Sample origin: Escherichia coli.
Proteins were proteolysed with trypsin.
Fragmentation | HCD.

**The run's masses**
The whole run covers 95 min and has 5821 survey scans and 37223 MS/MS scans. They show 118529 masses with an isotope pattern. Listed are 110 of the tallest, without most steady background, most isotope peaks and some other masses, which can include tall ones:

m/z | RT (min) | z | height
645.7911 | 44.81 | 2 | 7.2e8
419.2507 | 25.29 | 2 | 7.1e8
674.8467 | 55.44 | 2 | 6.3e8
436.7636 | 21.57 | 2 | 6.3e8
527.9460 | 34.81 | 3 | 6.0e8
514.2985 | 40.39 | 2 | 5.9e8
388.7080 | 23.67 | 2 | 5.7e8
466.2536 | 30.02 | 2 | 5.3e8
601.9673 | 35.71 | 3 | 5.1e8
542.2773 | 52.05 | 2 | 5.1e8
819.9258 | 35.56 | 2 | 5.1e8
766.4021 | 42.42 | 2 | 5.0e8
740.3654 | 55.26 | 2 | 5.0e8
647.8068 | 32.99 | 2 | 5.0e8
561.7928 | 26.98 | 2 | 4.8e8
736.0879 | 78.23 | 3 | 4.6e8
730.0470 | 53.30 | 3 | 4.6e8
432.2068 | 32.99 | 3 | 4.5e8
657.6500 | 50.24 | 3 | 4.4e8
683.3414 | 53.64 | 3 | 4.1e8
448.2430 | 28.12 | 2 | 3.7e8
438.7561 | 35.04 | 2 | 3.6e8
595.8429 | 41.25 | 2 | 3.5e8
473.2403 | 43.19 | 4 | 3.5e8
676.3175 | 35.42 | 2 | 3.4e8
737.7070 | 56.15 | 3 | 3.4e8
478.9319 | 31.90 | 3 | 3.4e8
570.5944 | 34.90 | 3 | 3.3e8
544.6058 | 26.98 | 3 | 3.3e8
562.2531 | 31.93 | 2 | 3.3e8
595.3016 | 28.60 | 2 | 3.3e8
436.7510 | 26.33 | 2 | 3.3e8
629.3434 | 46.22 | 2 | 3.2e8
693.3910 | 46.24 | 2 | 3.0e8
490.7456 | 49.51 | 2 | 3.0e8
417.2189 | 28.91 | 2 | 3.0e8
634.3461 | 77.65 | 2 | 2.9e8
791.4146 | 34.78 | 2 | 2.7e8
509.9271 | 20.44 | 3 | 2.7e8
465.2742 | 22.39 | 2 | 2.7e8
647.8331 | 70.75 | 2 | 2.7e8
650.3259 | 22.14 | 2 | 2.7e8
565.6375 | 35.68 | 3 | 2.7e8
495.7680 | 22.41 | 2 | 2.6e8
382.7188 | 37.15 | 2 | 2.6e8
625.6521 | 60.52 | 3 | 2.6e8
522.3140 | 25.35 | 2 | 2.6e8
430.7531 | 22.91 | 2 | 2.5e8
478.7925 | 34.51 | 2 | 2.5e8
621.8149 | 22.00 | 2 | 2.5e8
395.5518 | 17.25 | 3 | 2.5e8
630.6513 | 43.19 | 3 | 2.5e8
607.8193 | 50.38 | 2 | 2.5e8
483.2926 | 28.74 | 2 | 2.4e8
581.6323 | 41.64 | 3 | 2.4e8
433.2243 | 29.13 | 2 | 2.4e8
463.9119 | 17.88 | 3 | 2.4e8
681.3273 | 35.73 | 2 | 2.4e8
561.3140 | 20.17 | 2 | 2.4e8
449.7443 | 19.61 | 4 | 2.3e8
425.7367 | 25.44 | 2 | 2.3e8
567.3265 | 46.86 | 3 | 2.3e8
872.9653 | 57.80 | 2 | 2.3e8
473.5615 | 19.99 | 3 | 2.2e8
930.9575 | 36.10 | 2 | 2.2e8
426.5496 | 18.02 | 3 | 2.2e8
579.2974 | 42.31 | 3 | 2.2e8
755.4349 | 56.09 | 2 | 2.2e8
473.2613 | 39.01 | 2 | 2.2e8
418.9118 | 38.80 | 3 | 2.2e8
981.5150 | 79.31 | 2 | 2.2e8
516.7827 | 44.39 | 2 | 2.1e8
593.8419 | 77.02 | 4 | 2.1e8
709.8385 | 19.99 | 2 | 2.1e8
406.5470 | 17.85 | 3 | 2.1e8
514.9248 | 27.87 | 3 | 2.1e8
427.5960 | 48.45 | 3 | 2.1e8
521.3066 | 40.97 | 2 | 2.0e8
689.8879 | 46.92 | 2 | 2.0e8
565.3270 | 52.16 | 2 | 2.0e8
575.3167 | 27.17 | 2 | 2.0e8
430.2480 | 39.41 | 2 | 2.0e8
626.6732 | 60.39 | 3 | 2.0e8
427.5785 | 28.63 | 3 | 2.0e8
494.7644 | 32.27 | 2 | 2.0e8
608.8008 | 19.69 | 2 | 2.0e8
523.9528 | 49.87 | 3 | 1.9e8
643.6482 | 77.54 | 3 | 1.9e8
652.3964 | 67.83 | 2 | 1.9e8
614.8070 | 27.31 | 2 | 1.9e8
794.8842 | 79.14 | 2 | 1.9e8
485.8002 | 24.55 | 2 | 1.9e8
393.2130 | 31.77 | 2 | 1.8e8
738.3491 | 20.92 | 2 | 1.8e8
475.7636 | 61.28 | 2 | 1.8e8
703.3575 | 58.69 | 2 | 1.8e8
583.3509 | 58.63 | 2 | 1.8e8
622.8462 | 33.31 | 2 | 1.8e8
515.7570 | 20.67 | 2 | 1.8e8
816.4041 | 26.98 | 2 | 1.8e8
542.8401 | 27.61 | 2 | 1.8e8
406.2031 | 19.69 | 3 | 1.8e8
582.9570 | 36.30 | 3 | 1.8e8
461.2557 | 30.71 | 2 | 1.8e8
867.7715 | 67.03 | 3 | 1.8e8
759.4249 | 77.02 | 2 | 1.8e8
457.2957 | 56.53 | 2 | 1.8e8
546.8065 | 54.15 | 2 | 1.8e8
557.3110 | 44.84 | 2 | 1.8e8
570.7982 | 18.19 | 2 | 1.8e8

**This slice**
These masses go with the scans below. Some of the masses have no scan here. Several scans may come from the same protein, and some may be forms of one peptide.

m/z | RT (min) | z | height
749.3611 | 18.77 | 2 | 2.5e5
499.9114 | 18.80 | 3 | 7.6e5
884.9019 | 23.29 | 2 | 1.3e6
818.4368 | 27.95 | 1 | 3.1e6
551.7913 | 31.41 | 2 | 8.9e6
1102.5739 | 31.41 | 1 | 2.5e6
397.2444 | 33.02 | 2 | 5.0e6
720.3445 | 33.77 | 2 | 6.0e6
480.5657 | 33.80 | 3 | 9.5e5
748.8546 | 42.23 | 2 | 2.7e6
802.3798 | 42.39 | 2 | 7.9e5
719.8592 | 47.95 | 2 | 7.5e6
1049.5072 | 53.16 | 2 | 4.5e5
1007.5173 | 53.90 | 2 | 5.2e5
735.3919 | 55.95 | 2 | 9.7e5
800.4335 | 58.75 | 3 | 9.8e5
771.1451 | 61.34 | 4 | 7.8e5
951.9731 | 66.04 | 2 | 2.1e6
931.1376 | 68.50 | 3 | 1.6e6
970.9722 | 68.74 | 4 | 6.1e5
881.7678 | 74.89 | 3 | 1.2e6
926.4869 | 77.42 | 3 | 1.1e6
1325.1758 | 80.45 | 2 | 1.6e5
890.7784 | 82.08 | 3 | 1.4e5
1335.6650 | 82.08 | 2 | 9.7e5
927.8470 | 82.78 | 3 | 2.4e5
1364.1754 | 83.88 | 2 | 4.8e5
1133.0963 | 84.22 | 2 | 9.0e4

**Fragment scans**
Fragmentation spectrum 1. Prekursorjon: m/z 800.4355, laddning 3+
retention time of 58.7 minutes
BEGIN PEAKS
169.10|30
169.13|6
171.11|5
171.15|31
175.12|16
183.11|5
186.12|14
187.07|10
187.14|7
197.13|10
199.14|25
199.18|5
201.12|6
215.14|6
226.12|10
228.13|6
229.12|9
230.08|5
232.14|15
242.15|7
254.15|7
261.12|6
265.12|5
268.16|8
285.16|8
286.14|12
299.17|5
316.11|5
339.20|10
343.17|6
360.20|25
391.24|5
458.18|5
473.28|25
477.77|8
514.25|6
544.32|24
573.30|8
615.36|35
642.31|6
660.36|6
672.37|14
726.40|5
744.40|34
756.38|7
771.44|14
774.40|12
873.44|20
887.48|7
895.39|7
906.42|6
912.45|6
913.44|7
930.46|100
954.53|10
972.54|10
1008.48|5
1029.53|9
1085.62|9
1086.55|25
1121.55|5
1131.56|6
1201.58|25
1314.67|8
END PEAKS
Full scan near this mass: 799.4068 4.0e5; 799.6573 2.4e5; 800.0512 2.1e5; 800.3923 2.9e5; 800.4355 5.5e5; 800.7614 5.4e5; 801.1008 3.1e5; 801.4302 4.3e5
Candidates:
- VVINKDTTTIIDGVGEEAAIQGR, probability 90%
From: Chaperonin GroEL (groEL, P0A6F7)
Fragment annotation: 175.12: y1 +R; 232.14: y2 +G; 360.20: y3 +Q; 473.28: y4 +I; 544.32: y5 +A; 615.36: y6 +A; 744.40: y7 +E; 873.44: y8 +E; 930.46: y9 +G; 1029.53: y10 +V; 1086.55: y11 +G; 1201.58: y12 +D; 1314.67: y13 +I; 199.14: b2 +VV; 972.54: b9; 1085.62: b10 +I; 343.17: y3-17; 912.45: y9-18; 913.44: y9-17; 954.53: b9-18; 477.77: b9-18^2; 171.15: a2; 187.07: internal GE; 187.14: internal TI-28; 197.13: internal TI-18; 201.12: internal ID-28; 215.14: internal TI; 228.13: internal IN; 229.12: internal ID; 242.15: internal IQ; 286.14: internal IDG; 299.17: internal IQG; 316.11: internal GEE

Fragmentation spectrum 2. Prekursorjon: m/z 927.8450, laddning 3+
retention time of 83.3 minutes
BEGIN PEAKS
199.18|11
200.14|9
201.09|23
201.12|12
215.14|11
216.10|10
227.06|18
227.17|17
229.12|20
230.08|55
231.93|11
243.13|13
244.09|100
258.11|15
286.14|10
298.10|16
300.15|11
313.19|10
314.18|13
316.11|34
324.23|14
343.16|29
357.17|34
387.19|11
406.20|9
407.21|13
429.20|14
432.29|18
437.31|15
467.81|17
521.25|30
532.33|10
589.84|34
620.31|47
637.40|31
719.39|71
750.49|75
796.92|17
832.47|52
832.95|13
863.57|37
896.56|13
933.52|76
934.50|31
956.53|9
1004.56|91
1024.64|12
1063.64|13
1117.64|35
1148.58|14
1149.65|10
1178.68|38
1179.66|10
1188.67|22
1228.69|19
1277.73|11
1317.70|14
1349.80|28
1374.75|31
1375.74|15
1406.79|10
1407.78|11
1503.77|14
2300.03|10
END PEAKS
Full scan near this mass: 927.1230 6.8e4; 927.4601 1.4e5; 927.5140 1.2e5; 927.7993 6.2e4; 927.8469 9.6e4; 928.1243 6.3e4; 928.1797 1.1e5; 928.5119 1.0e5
Candidates:
- AGK(+58.01)PLLIIAEDVEGEALATLVVNTMR, probability 60%
From: Chaperonin GroEL (groEL, P0A6F7), if the peptide is right
Fragment annotation: 407.21: y3 +TMR; 521.25: y4 +N; 620.31: y5 +V; 719.39: y6 +V; 832.47: y7 +L; 933.52: y8 +T; 1004.56: y9 +A; 1117.64: y10 +L; 1188.67: y11 +A; 1317.70: y12 +E; 1374.75: y13 +G; 1503.77: y14 +E; 1179.66: b11; 1407.78: b13 +VE; 832.95: b16^2 +GEA; 258.11: internal GEA; 286.14: internal VEG; 298.10: internal AED-18; 313.19: internal VVN; 316.11: internal AED; 324.23: internal PLL; 429.20: internal IAED; 437.31: internal PLLI

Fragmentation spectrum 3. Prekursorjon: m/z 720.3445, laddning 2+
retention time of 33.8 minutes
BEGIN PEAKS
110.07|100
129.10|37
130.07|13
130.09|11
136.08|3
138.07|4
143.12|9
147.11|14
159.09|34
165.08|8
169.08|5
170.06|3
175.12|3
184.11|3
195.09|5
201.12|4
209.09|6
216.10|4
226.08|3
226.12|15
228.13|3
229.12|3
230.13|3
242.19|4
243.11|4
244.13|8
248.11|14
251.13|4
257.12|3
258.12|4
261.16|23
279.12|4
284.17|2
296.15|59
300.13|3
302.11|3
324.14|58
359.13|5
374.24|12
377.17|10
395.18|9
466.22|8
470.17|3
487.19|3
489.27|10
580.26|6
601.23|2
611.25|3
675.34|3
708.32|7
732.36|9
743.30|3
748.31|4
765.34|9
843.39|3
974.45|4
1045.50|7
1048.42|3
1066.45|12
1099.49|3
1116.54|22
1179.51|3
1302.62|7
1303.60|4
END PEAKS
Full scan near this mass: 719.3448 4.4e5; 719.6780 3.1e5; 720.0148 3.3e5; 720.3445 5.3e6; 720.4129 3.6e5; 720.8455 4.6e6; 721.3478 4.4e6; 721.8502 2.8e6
Candidates:
- HWAANQGWDLNK, probability 99%
From: D-galactose/methyl-galactoside binding periplasmic protein MglB (mglB, P0AEE5)
Fragment annotation: 147.11: y1 +K; 261.16: y2 +N; 374.24: y3 +L; 489.27: y4 +D; 675.34: y5 +W; 732.36: y6 +G; 1045.50: y9 +ANQ; 1116.54: y10 +A; 1302.62: y11 +W; 324.14: b2 +HW; 395.18: b3 +A; 466.22: b4 +A; 580.26: b5 +N; 708.32: b6 +Q; 765.34: b7 +G; 1066.45: b9 +WD; 129.10: y1-18; 130.09: y1-17; 244.13: y2-17; 843.39: y7-17; 377.17: b3-18; 748.31: b7-17; 296.15: a2; 201.12: internal DL-28; 228.13: internal LN; 229.12: internal DL; 230.13: internal WA-28; 243.11: internal NQ; 257.12: internal AAN; 258.12: internal WA; 300.13: internal NQG; 302.11: internal WD; 359.13: internal GWD; 487.19: internal QGWD; 110.07: immonium H; 159.09: immonium W

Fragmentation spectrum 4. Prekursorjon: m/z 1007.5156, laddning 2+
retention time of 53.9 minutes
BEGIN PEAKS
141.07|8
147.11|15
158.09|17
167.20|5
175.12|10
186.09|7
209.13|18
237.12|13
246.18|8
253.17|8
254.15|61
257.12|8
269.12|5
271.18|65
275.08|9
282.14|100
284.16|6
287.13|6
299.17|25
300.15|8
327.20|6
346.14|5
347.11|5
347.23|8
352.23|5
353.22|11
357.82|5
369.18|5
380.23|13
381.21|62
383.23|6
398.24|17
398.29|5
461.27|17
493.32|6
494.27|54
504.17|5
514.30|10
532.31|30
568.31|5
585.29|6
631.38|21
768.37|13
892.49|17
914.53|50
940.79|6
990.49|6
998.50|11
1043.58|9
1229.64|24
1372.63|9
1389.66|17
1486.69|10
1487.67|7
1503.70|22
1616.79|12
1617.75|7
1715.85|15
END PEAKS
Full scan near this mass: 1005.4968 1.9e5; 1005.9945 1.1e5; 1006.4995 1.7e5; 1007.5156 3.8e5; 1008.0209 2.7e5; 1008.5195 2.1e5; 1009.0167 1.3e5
Candidates: no confident match

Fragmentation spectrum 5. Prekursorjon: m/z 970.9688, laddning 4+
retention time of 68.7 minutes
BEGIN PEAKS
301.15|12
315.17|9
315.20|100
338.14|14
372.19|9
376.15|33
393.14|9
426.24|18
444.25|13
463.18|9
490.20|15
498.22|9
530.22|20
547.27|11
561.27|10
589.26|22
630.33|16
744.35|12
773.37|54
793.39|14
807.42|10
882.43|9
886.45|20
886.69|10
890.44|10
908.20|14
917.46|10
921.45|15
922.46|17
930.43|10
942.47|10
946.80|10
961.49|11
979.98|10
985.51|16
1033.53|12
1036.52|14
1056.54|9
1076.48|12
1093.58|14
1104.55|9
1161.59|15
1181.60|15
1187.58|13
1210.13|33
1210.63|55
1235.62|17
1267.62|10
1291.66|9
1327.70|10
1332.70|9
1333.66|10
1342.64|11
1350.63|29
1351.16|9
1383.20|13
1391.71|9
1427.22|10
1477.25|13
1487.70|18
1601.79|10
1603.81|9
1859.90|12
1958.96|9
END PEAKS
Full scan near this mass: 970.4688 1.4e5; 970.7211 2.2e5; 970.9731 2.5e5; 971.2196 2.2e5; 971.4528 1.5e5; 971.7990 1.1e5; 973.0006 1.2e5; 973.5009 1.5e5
Candidates:
- SYSPYDN(+0.98)VTAQAYPHLLVTTGLHDSQVQYWEPAK at M+1, probability 55%
- SYSPYDNVTAQ(+0.98)AYPHLLVTTGLHDSQVQYWEPAK at M+1, probability 25%
- SYSPYDNVTAQAYPHLLVTTGLHDSQVQYWEPAK at M+2, probability 5%
From: Protease 2 (ptrB, P24555)
Fragment annotation for the leading candidate: 315.20: y3 +PAK; 444.25: y4 +E; 630.33: y5 +W; 793.39: y6 +Y; 921.45: y7 +Q; 1235.62: y10 +SQV; 1350.63: y11 +D; 1487.70: y12 +H; 744.35: y12^2; 1859.90: y16; 930.43: y16^2; 1958.96: y17 +V; 979.98: y17^2; 1036.52: y18^2 +L; 1161.59: y20^2 +HL; 1210.13: y21^2 +P; 1291.66: y22^2 +Y; 1477.25: y26^2; 1056.54: y28^3 +N(+0.98)V; 1181.60: y31^3 +PYD; 908.20: y32^4 +S; 338.14: b3 +SYS; 882.43: b24^3; 426.24: y4-18; 301.15: internal TAQ; 315.17: internal SQV; 372.19: internal TAQA; 376.15: internal PYD; 463.18: internal SPYD; 1210.63: y21^2 13C

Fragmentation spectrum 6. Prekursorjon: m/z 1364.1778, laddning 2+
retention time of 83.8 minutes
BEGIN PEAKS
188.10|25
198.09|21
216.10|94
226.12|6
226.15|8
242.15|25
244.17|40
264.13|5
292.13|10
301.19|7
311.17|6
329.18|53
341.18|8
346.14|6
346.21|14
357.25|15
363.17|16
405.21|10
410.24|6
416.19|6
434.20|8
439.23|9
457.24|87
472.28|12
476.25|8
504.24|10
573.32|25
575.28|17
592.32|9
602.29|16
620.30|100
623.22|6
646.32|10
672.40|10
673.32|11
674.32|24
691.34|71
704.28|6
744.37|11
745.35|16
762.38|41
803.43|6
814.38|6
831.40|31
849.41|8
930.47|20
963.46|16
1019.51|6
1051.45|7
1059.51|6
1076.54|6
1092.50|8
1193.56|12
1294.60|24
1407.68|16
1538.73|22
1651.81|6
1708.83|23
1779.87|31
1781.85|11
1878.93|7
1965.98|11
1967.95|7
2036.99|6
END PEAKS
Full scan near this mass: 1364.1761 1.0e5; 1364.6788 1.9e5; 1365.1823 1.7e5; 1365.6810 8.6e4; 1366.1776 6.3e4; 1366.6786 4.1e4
Candidates:
- (+57.02)-SALQYAASVAGLMITTEC(+57.02)MVTDLPK, probability 75%
From: Chaperonin GroEL (groEL, P0A6F7), if the peptide is right
Fragment annotation: 244.17: y2 +PK; 357.25: y3 +L; 472.28: y4 +D; 573.32: y5 +T; 672.40: y6 +V; 803.43: y7 +M; 963.46: y8 +C(+57.02); 1092.50: y9 +E; 1193.56: y10 +T; 1294.60: y11 +T; 1407.68: y12 +I; 1538.73: y13 +M; 1651.81: y14 +L; 1708.83: y15 +G; 1779.87: y16 +A; 1878.93: y17 +V; 1965.98: y18 +S; 2036.99: y19 +A; 216.10: b2 +(+57.02)-SA; 329.18: b3 +L; 457.24: b4 +Q; 620.30: b5 +Y; 691.34: b6 +A; 762.38: b7 +A; 849.41: b8 +S; 1019.51: b10 +VA; 1076.54: b11 +G; 226.15: y2-18; 198.09: b2-18; 311.17: b3-18; 439.23: b4-18; 602.29: b5-18; 674.32: b6-17; 744.37: b7-18; 745.35: b7-17; 831.40: b8-18; 930.47: b9-18; 1059.51: b11-17; 188.10: a2; 301.19: a3; 242.15: internal LQ; 264.13: internal QY-28; 292.13: internal QY; 363.17: internal QYA; 405.21: internal LQY; 434.20: internal QYAA; 476.25: internal ALQY

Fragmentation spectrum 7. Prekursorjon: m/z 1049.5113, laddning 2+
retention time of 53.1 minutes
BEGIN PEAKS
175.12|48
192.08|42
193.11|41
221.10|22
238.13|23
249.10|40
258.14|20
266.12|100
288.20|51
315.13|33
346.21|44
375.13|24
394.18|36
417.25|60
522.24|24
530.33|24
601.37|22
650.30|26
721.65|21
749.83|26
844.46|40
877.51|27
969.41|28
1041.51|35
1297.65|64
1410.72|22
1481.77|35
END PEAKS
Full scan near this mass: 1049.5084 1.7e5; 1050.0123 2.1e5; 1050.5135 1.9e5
Candidates:
- AH(+57.02)QQQFDGWVNEALAAQK, probability 40%
- (+57.02)-AHQQQFDGWVNEALAAQK, probability 30%
From: Glycine betaine/proline betaine-binding periplasmic protein (proX, P0AFM3), if the peptide is right
Fragment annotation for the leading candidate: 346.21: y3 +AQK; 417.25: y4 +A; 530.33: y5 +L; 601.37: y6 +A; 844.46: y8 +NE; 266.12: b2 +AH(+57.02); 394.18: b3 +Q; 522.24: b4 +Q; 650.30: b5 +Q; 969.41: b8 +FDG; 258.14: y2-17; 238.13: a2; 315.13: internal NEA

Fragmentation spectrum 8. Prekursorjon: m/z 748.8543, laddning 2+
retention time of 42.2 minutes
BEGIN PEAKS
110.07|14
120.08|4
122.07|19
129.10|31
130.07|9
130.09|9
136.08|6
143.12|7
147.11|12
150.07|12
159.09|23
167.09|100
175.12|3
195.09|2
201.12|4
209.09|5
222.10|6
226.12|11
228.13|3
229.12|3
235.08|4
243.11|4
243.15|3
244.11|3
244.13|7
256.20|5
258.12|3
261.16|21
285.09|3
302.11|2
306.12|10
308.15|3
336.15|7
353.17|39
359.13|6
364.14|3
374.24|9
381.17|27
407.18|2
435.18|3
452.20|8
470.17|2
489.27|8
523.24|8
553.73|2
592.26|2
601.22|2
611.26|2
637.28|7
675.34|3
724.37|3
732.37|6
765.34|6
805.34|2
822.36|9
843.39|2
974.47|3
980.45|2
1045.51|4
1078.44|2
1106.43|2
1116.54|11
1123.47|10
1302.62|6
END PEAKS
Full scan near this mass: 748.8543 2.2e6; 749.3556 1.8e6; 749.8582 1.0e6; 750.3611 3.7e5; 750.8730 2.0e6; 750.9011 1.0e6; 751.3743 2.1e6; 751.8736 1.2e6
Against scan 3, the neutral mass is about 57.02 Da heavier. Recurring here: scan 3's y2, y3, y4, y5, y6, y9, y10 and y11. Moved by the same mass: scan 3's b2 to 381.17, b3 to 452.20, b4 to 523.24, b5 to 637.28, b6 to 765.34.
Candidates:
- (+57.02)-HWAANQGWDLNK, probability 65%
- H(+57.02)WAANQGWDLNK, probability 20%
From: D-galactose/methyl-galactoside binding periplasmic protein MglB (mglB, P0AEE5)
Fragment annotation for the leading candidate: 147.11: y1 +K; 261.16: y2 +N; 374.24: y3 +L; 489.27: y4 +D; 675.34: y5 +W; 732.37: y6 +G; 974.47: y8 +NQ; 1045.51: y9 +A; 1116.54: y10 +A; 1302.62: y11 +W; 195.09: b1 +(+57.02)-H; 381.17: b2 +W; 452.20: b3 +A; 523.24: b4 +A; 637.28: b5 +N; 765.34: b6 +Q; 822.36: b7 +G; 1123.47: b9 +WD; 129.10: y1-18; 130.09: y1-17; 243.15: y2-18; 244.13: y2-17; 843.39: y7-17; 805.34: b7-17; 553.73: b9-17^2; 167.09: a1; 353.17: a2; 201.12: internal DL-28; 228.13: internal LN; 229.12: internal DL; 243.11: internal NQ; 244.11: internal GW; 258.12: internal WA; 302.11: internal WD; 359.13: internal GWD; 110.07: immonium H; 159.09: immonium W

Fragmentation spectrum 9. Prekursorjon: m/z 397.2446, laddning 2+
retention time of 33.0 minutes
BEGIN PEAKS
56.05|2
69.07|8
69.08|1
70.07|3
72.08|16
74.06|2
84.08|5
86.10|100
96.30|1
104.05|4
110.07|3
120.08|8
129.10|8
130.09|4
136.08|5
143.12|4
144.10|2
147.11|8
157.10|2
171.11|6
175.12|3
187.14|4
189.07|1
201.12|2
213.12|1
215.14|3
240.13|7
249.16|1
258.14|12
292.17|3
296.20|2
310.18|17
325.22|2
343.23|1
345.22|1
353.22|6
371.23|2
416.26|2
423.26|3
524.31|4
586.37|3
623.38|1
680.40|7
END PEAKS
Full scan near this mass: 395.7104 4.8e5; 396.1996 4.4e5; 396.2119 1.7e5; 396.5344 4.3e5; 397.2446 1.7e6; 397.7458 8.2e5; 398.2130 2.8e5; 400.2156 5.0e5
Candidates:
- IGVTIYK, probability 99%
From: D-galactose/methyl-galactoside binding periplasmic protein MglB (mglB, P0AEE5)
Fragment annotation: 147.11: y1 +K; 310.18: y2 +Y; 423.26: y3 +I; 524.31: y4 +T; 623.38: y5 +V; 680.40: y6 +G; 171.11: b2 +IG; 371.23: b4 +VT; 129.10: y1-18; 130.09: y1-17; 292.17: y2-18; 353.22: b4-18; 143.12: a2; 343.23: a4; 157.10: internal GV; 187.14: internal TI-28; 201.12: internal VT; 215.14: internal TI; 240.13: internal GVT-18; 258.14: internal GVT; 72.08: immonium V; 74.06: immonium T; 84.08: immonium K-17; 86.10: immonium L/I; 136.08: immonium Y

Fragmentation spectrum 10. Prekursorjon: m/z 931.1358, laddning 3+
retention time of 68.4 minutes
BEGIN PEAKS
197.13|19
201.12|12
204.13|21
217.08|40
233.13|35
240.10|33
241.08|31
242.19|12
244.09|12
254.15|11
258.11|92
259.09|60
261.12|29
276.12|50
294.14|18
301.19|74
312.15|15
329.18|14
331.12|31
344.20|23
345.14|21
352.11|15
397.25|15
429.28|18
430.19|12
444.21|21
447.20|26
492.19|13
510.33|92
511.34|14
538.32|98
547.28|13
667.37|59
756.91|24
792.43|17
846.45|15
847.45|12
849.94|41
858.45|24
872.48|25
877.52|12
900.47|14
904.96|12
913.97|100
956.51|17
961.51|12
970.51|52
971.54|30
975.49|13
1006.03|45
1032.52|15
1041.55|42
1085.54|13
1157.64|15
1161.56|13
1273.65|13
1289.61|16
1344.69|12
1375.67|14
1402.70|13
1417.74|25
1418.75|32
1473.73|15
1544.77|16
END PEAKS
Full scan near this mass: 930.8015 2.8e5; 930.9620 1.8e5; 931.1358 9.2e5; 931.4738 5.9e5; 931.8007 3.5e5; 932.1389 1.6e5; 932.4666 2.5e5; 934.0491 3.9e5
Candidates:
- EGKPVFYYTWTPYWVSNELKPGK at M+2, probability 75%
From: Glycine betaine/proline betaine-binding periplasmic protein (proX, P0AFM3), if the peptide is right
Fragment annotation: 204.13: y2 +GK; 301.19: y3 +P; 429.28: y4 +K; 872.48: y8; 971.54: y9 +V; 1157.64: y10 +W; 1417.74: y12 +PY; 1085.54: b9; 1418.75: y12 13C

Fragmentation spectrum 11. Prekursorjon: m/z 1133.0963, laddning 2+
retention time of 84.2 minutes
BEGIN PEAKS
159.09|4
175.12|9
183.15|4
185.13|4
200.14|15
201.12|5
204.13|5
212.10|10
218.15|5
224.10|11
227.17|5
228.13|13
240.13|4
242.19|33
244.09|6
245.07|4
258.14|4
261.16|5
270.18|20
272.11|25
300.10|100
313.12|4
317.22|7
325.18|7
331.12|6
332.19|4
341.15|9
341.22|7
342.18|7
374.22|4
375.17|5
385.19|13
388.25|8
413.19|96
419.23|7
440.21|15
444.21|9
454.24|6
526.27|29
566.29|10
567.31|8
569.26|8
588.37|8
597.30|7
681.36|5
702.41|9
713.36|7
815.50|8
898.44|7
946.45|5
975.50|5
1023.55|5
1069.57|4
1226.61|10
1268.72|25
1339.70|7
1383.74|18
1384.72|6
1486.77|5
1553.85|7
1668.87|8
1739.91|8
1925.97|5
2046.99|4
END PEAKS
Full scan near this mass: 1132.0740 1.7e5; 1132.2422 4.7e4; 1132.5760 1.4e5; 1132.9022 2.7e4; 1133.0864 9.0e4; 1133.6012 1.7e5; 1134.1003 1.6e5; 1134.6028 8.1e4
Candidates: unknown

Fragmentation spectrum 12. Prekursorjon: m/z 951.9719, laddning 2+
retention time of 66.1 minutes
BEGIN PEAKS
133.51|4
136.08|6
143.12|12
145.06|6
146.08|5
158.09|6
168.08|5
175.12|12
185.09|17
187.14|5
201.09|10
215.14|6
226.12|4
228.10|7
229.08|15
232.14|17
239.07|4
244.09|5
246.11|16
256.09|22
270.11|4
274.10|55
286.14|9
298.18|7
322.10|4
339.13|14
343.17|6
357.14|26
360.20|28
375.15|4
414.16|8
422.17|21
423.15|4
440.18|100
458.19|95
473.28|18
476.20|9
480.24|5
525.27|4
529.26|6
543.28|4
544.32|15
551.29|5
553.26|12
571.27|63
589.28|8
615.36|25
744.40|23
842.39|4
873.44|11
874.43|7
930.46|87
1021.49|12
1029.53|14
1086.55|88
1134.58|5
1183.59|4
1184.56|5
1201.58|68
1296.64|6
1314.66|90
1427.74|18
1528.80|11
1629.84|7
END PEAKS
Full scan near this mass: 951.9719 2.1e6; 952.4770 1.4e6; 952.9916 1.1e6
Relative to scan 1, this peptide measures about 496.36 Da lighter. Shared peaks include that scan's y6, y7, y8, y9, y10, y11, y12 and y13. Shifted by that mass: that scan's b9 to 476.20 (b4 here).
Candidates:
- (+57.02)-DTTTIIDGVGEEAAIQGR, probability 65%
From: Chaperonin GroEL (groEL, P0A6F7), if the peptide is right
Fragment annotation: 175.12: y1 +R; 232.14: y2 +G; 360.20: y3 +Q; 473.28: y4 +I; 544.32: y5 +A; 615.36: y6 +A; 744.40: y7 +E; 873.44: y8 +E; 930.46: y9 +G; 1029.53: y10 +V; 1086.55: y11 +G; 1201.58: y12 +D; 1314.66: y13 +I; 1427.74: y14 +I; 1528.80: y15 +T; 1629.84: y16 +T; 274.10: b2 +(+57.02)-DT; 375.15: b3 +T; 476.20: b4 +T; 589.28: b5 +I; 158.09: y1-17; 343.17: y3-17; 1184.56: y12-17; 1296.64: y13-18; 256.09: b2-18; 357.14: b3-18; 458.19: b4-18; 571.27: b5-18; 145.06: a1; 246.11: a2; 187.14: internal TI-28; 201.09: internal EA; 215.14: internal TI; 286.14: internal IDG

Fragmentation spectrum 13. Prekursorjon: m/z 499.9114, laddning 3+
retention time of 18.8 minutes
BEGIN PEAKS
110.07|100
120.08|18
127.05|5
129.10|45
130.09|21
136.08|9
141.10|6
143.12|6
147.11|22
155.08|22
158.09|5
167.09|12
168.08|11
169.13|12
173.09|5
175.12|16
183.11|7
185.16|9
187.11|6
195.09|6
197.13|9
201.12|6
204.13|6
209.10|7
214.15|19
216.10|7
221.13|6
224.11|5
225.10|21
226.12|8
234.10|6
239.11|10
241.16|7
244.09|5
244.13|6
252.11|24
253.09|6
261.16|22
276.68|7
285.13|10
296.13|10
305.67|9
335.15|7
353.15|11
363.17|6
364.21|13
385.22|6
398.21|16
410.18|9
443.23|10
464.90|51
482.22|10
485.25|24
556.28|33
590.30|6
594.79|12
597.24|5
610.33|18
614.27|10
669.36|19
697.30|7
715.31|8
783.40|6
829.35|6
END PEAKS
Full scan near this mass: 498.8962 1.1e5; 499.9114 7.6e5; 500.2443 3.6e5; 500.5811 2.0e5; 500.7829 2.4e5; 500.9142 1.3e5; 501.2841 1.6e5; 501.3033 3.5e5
Candidates:
- GGHTFNTNLASHNK, probability 99%
From: Endolytic murein transglycosylase (mltG, P28306)
Fragment annotation: 147.11: y1 +K; 261.16: y2 +N; 398.21: y3 +H; 485.25: y4 +S; 556.28: y5 +A; 783.40: y7 +NL; 252.11: b3 +GGH; 353.15: b4 +T; 614.27: b6 +FN; 715.31: b7 +T; 829.35: b8 +N; 129.10: y1-18; 130.09: y1-17; 244.13: y2-17; 234.10: b3-18; 335.15: b4-18; 168.08: b4-18^2; 597.24: b6-17; 697.30: b7-18; 224.11: a3; 167.09: internal GH-28; 195.09: internal GH; 216.10: internal NT; 225.10: internal SH; 239.11: internal HT; 296.13: internal GHT; 410.18: internal ASHN; 110.07: immonium H; 120.08: immonium F

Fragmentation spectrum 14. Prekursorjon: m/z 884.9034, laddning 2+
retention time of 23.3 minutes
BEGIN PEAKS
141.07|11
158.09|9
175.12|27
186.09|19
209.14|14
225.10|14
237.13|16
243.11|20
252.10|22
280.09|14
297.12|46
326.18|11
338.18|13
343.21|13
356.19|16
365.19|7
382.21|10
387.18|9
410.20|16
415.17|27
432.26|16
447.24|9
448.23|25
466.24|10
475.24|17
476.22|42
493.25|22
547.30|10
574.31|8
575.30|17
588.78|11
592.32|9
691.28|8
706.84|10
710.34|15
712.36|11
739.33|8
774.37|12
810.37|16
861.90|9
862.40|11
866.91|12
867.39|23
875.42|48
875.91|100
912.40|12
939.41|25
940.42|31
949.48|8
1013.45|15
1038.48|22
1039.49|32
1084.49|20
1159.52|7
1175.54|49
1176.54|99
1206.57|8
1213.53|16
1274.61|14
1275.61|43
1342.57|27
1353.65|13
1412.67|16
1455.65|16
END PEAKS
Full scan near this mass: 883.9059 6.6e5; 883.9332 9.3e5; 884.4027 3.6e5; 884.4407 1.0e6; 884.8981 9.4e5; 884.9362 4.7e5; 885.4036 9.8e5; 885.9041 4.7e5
Candidates:
- (+57.02)-QQIEEATSDYDREK, probability 70%
From: Chaperonin GroEL (groEL, P0A6F7), if the peptide is right
Fragment annotation: 432.26: y3 +REK; 710.34: y5 +YD; 912.40: y7 +SD; 1013.45: y8 +T; 1084.49: y9 +A; 1213.53: y10 +E; 1342.57: y11 +E; 1455.65: y12 +I; 186.09: b1 +(+57.02)-Q; 297.12: b2-17; 410.20: b3-17; 158.09: a1

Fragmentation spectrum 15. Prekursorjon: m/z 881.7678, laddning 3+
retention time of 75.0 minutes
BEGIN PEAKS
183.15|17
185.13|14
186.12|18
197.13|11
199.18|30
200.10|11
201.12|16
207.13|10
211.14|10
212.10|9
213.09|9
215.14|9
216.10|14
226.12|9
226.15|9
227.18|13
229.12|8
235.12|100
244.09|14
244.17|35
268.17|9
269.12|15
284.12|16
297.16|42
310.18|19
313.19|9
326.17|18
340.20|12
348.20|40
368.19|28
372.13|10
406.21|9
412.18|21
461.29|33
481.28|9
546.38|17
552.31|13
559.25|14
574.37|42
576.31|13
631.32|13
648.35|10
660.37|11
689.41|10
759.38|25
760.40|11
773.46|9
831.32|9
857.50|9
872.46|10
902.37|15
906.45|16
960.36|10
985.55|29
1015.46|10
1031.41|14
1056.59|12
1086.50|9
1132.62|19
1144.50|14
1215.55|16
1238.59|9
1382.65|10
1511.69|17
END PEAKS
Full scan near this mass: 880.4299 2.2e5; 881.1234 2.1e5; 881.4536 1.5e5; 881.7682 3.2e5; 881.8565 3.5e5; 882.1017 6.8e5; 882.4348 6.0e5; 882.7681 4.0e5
Candidates: none found

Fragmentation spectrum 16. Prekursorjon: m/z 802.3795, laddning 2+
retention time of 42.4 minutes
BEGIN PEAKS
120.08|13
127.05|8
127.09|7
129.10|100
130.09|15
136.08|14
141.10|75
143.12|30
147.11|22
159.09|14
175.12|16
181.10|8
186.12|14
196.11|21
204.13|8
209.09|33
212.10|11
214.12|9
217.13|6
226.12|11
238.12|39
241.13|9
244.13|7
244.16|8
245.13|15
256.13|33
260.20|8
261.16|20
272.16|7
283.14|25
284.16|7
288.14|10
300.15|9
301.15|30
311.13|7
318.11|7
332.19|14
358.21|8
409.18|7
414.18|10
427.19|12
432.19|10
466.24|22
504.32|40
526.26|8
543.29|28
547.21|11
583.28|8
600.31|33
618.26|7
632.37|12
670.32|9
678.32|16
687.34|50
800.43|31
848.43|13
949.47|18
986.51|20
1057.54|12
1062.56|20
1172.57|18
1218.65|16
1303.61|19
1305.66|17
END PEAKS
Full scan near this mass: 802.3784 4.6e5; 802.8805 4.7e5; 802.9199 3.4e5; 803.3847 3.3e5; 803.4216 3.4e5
Candidates:
- (+57.02)-DKMDAWLSGPNANK, probability 70%
From: D-galactose/methyl-galactoside binding periplasmic protein MglB (mglB, P0AEE5), if the peptide is right
Fragment annotation: 147.11: y1 +K; 261.16: y2 +N; 332.19: y3 +A; 543.29: y5 +PN; 600.31: y6 +G; 687.34: y7 +S; 800.43: y8 +L; 986.51: y9 +W; 1057.54: y10 +A; 1172.57: y11 +D; 1303.61: y12 +M; 301.15: b2 +(+57.02)-DK; 432.19: b3 +M; 547.21: b4 +D; 618.26: b5 +A; 129.10: y1-18; 130.09: y1-17; 244.13: y2-17; 526.26: y5-17; 583.28: y6-17; 670.32: y7-17; 283.14: b2-18; 414.18: b3-18; 318.11: internal MDA; 159.09: immonium W

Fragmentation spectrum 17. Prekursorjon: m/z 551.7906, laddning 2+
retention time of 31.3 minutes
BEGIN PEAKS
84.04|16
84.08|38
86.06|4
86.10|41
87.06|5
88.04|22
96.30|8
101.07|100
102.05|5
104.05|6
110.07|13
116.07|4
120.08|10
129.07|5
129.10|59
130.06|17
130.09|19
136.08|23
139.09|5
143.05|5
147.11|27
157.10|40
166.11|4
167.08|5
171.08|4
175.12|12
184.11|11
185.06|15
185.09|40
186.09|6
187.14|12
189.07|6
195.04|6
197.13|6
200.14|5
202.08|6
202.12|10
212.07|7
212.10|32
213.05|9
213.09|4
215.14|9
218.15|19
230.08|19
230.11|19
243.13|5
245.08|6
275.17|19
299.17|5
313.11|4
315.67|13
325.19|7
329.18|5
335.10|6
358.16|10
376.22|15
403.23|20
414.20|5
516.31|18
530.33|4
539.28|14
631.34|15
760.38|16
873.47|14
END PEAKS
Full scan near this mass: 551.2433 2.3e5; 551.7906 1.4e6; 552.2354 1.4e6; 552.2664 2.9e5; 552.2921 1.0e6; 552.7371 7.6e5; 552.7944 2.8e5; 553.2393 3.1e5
Candidates:
- (+57.02)-ATLEDLGQAK, probability 85%
From: Chaperonin GroEL (groEL, P0A6F7)
Fragment annotation: 147.11: y1 +K; 218.15: y2 +A; 403.23: y4 +GQ; 516.31: y5 +L; 631.34: y6 +D; 760.38: y7 +E; 873.47: y8 +L; 129.07: b1 +(+57.02)-A; 230.11: b2 +T; 129.10: y1-18; 130.09: y1-17; 200.14: y2-18; 329.18: y3-17; 212.10: b2-18; 325.19: b3-18; 101.07: a1; 202.12: a2; 299.17: internal LGQ; 358.16: internal LED; 414.20: internal DLGQ; 84.04: immonium E-18; 84.08: immonium K-17; 86.10: immonium L/I; 88.04: immonium D; 102.05: immonium E

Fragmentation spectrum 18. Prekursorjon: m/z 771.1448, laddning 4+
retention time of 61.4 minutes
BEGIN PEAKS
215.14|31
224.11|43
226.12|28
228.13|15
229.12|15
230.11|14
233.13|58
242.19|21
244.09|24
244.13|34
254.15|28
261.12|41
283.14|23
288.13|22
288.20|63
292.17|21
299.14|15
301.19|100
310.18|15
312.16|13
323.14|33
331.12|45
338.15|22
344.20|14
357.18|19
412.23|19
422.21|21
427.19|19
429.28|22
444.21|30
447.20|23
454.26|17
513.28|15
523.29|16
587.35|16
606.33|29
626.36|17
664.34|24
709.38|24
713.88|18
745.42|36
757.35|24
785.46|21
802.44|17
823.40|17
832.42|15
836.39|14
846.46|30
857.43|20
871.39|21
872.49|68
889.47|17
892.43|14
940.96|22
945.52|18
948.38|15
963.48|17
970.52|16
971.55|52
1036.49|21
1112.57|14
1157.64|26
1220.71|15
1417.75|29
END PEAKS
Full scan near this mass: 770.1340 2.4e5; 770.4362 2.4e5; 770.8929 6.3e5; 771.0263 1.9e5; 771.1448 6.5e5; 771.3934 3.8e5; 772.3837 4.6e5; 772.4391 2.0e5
Candidates:
- YKEGKPVFYYTWTPYWVSNELKPGK at M+1, probability 90%
From: Glycine betaine/proline betaine-binding periplasmic protein (proX, P0AFM3)
Fragment annotation: 301.19: y3 +PGK; 429.28: y4 +K; 785.46: y7 +NEL; 872.49: y8 +S; 971.55: y9 +V; 1157.64: y10 +W; 1417.75: y12 +PY; 709.38: y12^2; 292.17: b2 +YK; 606.33: b5 +EGK; 802.44: b7 +PV; 1112.57: b9 +FY; 832.42: b13^2; 823.40: b13-18^2; 331.12: internal SNE; 344.20: internal PVF; 357.18: internal NEL; 444.21: internal SNEL; 447.20: internal PYW

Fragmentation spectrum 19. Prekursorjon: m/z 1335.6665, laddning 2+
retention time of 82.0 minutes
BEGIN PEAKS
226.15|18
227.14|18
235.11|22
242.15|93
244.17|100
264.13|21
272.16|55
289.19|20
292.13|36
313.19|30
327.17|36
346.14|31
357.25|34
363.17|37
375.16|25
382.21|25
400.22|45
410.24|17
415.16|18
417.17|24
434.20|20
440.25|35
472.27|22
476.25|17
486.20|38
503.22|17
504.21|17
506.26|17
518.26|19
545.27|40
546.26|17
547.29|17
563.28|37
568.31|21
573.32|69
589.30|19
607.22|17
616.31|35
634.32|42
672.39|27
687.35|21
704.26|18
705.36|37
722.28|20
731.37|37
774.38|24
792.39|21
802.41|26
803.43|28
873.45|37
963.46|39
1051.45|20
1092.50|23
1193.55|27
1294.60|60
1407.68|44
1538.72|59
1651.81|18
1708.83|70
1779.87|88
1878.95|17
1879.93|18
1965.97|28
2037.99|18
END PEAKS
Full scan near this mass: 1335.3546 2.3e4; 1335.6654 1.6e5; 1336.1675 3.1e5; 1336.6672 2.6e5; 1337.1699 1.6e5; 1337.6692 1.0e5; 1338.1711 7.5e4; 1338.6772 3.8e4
Candidates:
- SALQYAASVAGLMITTEC(+57.02)MVTDLPK, probability 99%
From: Chaperonin GroEL (groEL, P0A6F7)
Fragment annotation: 244.17: y2 +PK; 357.25: y3 +L; 472.27: y4 +D; 573.32: y5 +T; 672.39: y6 +V; 803.43: y7 +M; 963.46: y8 +C(+57.02); 1092.50: y9 +E; 1193.55: y10 +T; 1294.60: y11 +T; 1407.68: y12 +I; 1538.72: y13 +M; 1651.81: y14 +L; 1708.83: y15 +G; 1779.87: y16 +A; 1878.95: y17 +V; 1965.97: y18 +S; 272.16: b3 +SAL; 400.22: b4 +Q; 563.28: b5 +Y; 634.32: b6 +A; 705.36: b7 +A; 792.39: b8 +S; 226.15: y2-18; 227.14: y2-17; 382.21: b4-18; 545.27: b5-18; 546.26: b5-17; 616.31: b6-18; 687.35: b7-18; 774.38: b8-18; 873.45: b9-18; 235.11: internal YA; 242.15: internal LQ; 264.13: internal QY-28; 292.13: internal QY; 313.19: internal ALQ; 363.17: internal QYA; 434.20: internal QYAA; 476.25: internal ALQY

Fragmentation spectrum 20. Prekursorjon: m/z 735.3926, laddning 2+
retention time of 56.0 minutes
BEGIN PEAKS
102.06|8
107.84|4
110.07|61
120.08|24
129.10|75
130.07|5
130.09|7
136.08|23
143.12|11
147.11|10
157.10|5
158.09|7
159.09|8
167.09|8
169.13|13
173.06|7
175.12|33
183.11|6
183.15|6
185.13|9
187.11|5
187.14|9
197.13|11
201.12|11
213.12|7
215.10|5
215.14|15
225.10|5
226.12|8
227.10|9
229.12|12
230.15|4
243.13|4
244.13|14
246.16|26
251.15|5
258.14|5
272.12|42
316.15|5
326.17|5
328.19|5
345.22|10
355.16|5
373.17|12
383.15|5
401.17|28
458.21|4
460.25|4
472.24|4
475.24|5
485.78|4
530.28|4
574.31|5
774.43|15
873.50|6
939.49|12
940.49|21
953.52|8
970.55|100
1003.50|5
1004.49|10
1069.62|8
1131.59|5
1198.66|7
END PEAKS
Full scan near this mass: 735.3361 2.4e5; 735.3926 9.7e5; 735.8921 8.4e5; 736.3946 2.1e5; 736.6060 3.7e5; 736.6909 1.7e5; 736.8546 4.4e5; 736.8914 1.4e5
Candidates:
- DGVEVPVSLVYHR, probability 99%
From: Protease 2 (ptrB, P24555)
Fragment annotation: 175.12: y1 +R; 475.24: y3 +YH; 574.31: y4 +V; 774.43: y6 +SL; 873.50: y7 +V; 970.55: y8 +P; 485.78: y8^2; 1069.62: y9 +V; 1198.66: y10 +E; 173.06: b2 +DG; 272.12: b3 +V; 401.17: b4 +E; 158.09: y1-17; 458.21: y3-17; 953.52: y8-17; 383.15: b4-18; 244.13: a3; 373.17: a4; 129.10: internal GV-28; 157.10: internal GV; 169.13: internal VP-28; 183.11: internal SL-18; 187.11: internal VS; 197.13: internal VP; 201.12: internal SL; 229.12: internal VE; 326.17: internal EVP; 328.19: internal VEV; 102.06: immonium E; 110.07: immonium H; 136.08: immonium Y

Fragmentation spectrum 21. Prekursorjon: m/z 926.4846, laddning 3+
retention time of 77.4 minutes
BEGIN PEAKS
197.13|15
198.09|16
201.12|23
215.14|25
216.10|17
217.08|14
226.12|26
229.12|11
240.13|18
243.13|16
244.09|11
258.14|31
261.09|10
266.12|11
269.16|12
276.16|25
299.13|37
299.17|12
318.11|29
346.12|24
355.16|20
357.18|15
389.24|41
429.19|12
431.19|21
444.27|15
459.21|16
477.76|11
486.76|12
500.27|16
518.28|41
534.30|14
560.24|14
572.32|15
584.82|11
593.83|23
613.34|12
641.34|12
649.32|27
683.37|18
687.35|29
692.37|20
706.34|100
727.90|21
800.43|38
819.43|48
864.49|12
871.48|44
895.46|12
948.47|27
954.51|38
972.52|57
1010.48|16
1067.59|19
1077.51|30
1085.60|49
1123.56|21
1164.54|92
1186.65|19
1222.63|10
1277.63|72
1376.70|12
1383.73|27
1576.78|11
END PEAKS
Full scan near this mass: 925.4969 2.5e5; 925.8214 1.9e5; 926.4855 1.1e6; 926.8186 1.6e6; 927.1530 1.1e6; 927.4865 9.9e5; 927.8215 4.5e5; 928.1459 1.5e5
Candidates:
- KAMLQDIATLTGGTVISEEIGMELEK, probability 99%
From: Chaperonin GroEL (groEL, P0A6F7)
Fragment annotation: 276.16: y2 +EK; 389.24: y3 +L; 518.28: y4 +E; 649.32: y5 +M; 706.34: y6 +G; 819.43: y7 +I; 948.47: y8 +E; 1077.51: y9 +E; 1164.54: y10 +S; 1277.63: y11 +I; 1376.70: y12 +V; 444.27: b4; 572.32: b5 +Q; 687.35: b6 +D; 800.43: b7 +I; 871.48: b8 +A; 972.52: b9 +T; 486.76: b9^2; 1085.60: b10 +L; 1186.65: b11 +T; 593.83: b11^2; 258.14: y2-18; 500.27: y4-18; 954.51: b9-18; 477.76: b9-18^2; 1067.59: b10-18; 534.30: b10-18^2; 584.82: b11-18^2; 613.34: b12-18^2; 1383.73: b14-18; 692.37: b14-18^2; 197.13: internal TL-18; 198.09: internal TGG-18; 201.12: internal TV; 215.14: internal TL; 216.10: internal TGG; 217.08: internal SE; 229.12: internal DI; 243.13: internal EI; 244.09: internal QD; 261.09: internal ME; 318.11: internal GME; 346.12: internal SEE; 357.18: internal LQD; 431.19: internal EIGM; 459.21: internal ISEE

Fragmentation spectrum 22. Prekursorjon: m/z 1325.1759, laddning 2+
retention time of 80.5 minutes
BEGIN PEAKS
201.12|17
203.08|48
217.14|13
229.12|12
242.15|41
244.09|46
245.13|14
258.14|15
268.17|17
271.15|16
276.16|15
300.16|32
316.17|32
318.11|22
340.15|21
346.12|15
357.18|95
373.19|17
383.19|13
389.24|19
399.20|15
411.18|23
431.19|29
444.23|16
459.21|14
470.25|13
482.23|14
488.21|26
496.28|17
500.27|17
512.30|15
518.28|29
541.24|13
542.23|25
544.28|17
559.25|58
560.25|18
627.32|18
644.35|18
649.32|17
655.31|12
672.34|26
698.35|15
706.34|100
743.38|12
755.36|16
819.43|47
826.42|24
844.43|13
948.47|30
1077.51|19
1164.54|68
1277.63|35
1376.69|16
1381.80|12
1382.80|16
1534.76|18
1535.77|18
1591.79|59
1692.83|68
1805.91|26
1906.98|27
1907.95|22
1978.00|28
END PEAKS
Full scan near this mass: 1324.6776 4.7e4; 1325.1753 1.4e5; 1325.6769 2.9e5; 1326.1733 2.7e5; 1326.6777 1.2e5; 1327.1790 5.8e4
Against scan 21, the neutral mass is about 128.09 Da lighter. The peaks in common include scan 21's y5, y6, y7, y8, y9, y10, y11 and y12. Moved by the same mass: that scan's b4 to 316.17 (b3 here), b5 to 444.23 (b4 here), b6 to 559.25 (b5 here), b7 to 672.34 (b6 here), b8 to 743.38 (b7 here).
Candidates:
- AMLQDIATLTGGTVISEEIGMELEK, probability 99%
From: Chaperonin GroEL (groEL, P0A6F7)
Fragment annotation: 276.16: y2 +EK; 389.24: y3 +L; 518.28: y4 +E; 649.32: y5 +M; 706.34: y6 +G; 819.43: y7 +I; 948.47: y8 +E; 1077.51: y9 +E; 1164.54: y10 +S; 1277.63: y11 +I; 1376.69: y12 +V; 1534.76: y14 +GT; 1591.79: y15 +G; 1692.83: y16 +T; 1805.91: y17 +L; 1906.98: y18 +T; 1978.00: y19 +A; 203.08: b2 +AM; 316.17: b3 +L; 444.23: b4 +Q; 559.25: b5 +D; 672.34: b6 +I; 743.38: b7 +A; 844.43: b8 +T; 258.14: y2-18; 500.27: y4-18; 541.24: b5-18; 542.23: b5-17; 655.31: b6-17; 826.42: b8-18; 644.35: a6; 201.12: internal TV; 217.14: internal ML-28; 229.12: internal DI; 242.15: internal LQ; 244.09: internal QD; 245.13: internal ML; 300.16: internal DIA; 318.11: internal GME; 346.12: internal SEE; 357.18: internal LQD; 373.19: internal MLQ; 431.19: internal EIGM; 459.21: internal ISEE; 1535.77: y14 13C

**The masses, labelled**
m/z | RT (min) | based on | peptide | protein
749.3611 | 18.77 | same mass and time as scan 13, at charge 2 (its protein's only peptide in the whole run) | GGHTFNTNLASHNK | mltG (rests on one peptide)
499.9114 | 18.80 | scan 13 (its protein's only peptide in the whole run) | GGHTFNTNLASHNK | mltG (rests on one peptide)
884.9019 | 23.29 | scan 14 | (+57.02)-QQIEEATSDYDREK (uncertain) | groEL, if the peptide is right
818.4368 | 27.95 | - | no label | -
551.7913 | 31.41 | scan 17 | (+57.02)-ATLEDLGQAK | groEL
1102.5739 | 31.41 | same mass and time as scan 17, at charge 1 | (+57.02)-ATLEDLGQAK | groEL
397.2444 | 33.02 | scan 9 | IGVTIYK | mglB
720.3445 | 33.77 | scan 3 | HWAANQGWDLNK | mglB
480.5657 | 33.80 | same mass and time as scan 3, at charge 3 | HWAANQGWDLNK | mglB
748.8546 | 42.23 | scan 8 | (+57.02)-HWAANQGWDLNK (site uncertain) | mglB
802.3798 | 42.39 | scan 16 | (+57.02)-DKMDAWLSGPNANK (uncertain) | mglB, if the peptide is right
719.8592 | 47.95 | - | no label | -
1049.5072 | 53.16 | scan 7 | AH(+57.02)QQQFDGWVNEALAAQK (only a guess) | proX, if the peptide is right
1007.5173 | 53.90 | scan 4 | no label | -
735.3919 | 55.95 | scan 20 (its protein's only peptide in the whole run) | DGVEVPVSLVYHR | ptrB (rests on one peptide)
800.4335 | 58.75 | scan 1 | VVINKDTTTIIDGVGEEAAIQGR | groEL
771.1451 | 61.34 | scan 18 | YKEGKPVFYYTWTPYWVSNELKPGK at M+1 | proX
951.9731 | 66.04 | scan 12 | (+57.02)-DTTTIIDGVGEEAAIQGR (uncertain) | groEL, if the peptide is right
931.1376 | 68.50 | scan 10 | EGKPVFYYTWTPYWVSNELKPGK at M+2 (uncertain) | proX, if the peptide is right
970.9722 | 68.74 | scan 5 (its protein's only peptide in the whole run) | SYSPYDN(+0.98)VTAQAYPHLLVTTGLHDSQVQYWEPAK at M+1 (uncertain) | ptrB (rests on one peptide)
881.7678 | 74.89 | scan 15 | no label | -
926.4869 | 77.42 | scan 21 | KAMLQDIATLTGGTVISEEIGMELEK | groEL
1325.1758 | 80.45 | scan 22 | AMLQDIATLTGGTVISEEIGMELEK | groEL
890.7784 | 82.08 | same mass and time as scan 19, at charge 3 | SALQYAASVAGLMITTEC(+57.02)MVTDLPK | groEL
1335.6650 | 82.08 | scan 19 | SALQYAASVAGLMITTEC(+57.02)MVTDLPK | groEL
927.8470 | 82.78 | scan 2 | AGK(+58.01)PLLIIAEDVEGEALATLVVNTMR (uncertain) | groEL, if the peptide is right
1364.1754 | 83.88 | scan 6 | (+57.02)-SALQYAASVAGLMITTEC(+57.02)MVTDLPK (uncertain) | groEL, if the peptide is right
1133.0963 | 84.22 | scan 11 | no label | -

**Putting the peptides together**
- Scans 1, 17, 19, 21 and 22: 5 peptides of Chaperonin GroEL (groEL, P0A6F7). These scans cover residues 286-321, 323-345 and 502-526 of its 548 residues. Scans 2, 6, 12 and 14 may belong here too.
- Scans 3, 8 and 9: 2 peptides of D-galactose/methyl-galactoside binding periplasmic protein MglB (mglB, P0AEE5). These scans cover residues 28-34 and 149-160 of its 332 residues. Scan 16 may belong here too.
- Scans 5 and 20: 2 peptides of Protease 2 (ptrB, P24555). These scans cover residues 425-437 and 594-627 of its 686 residues.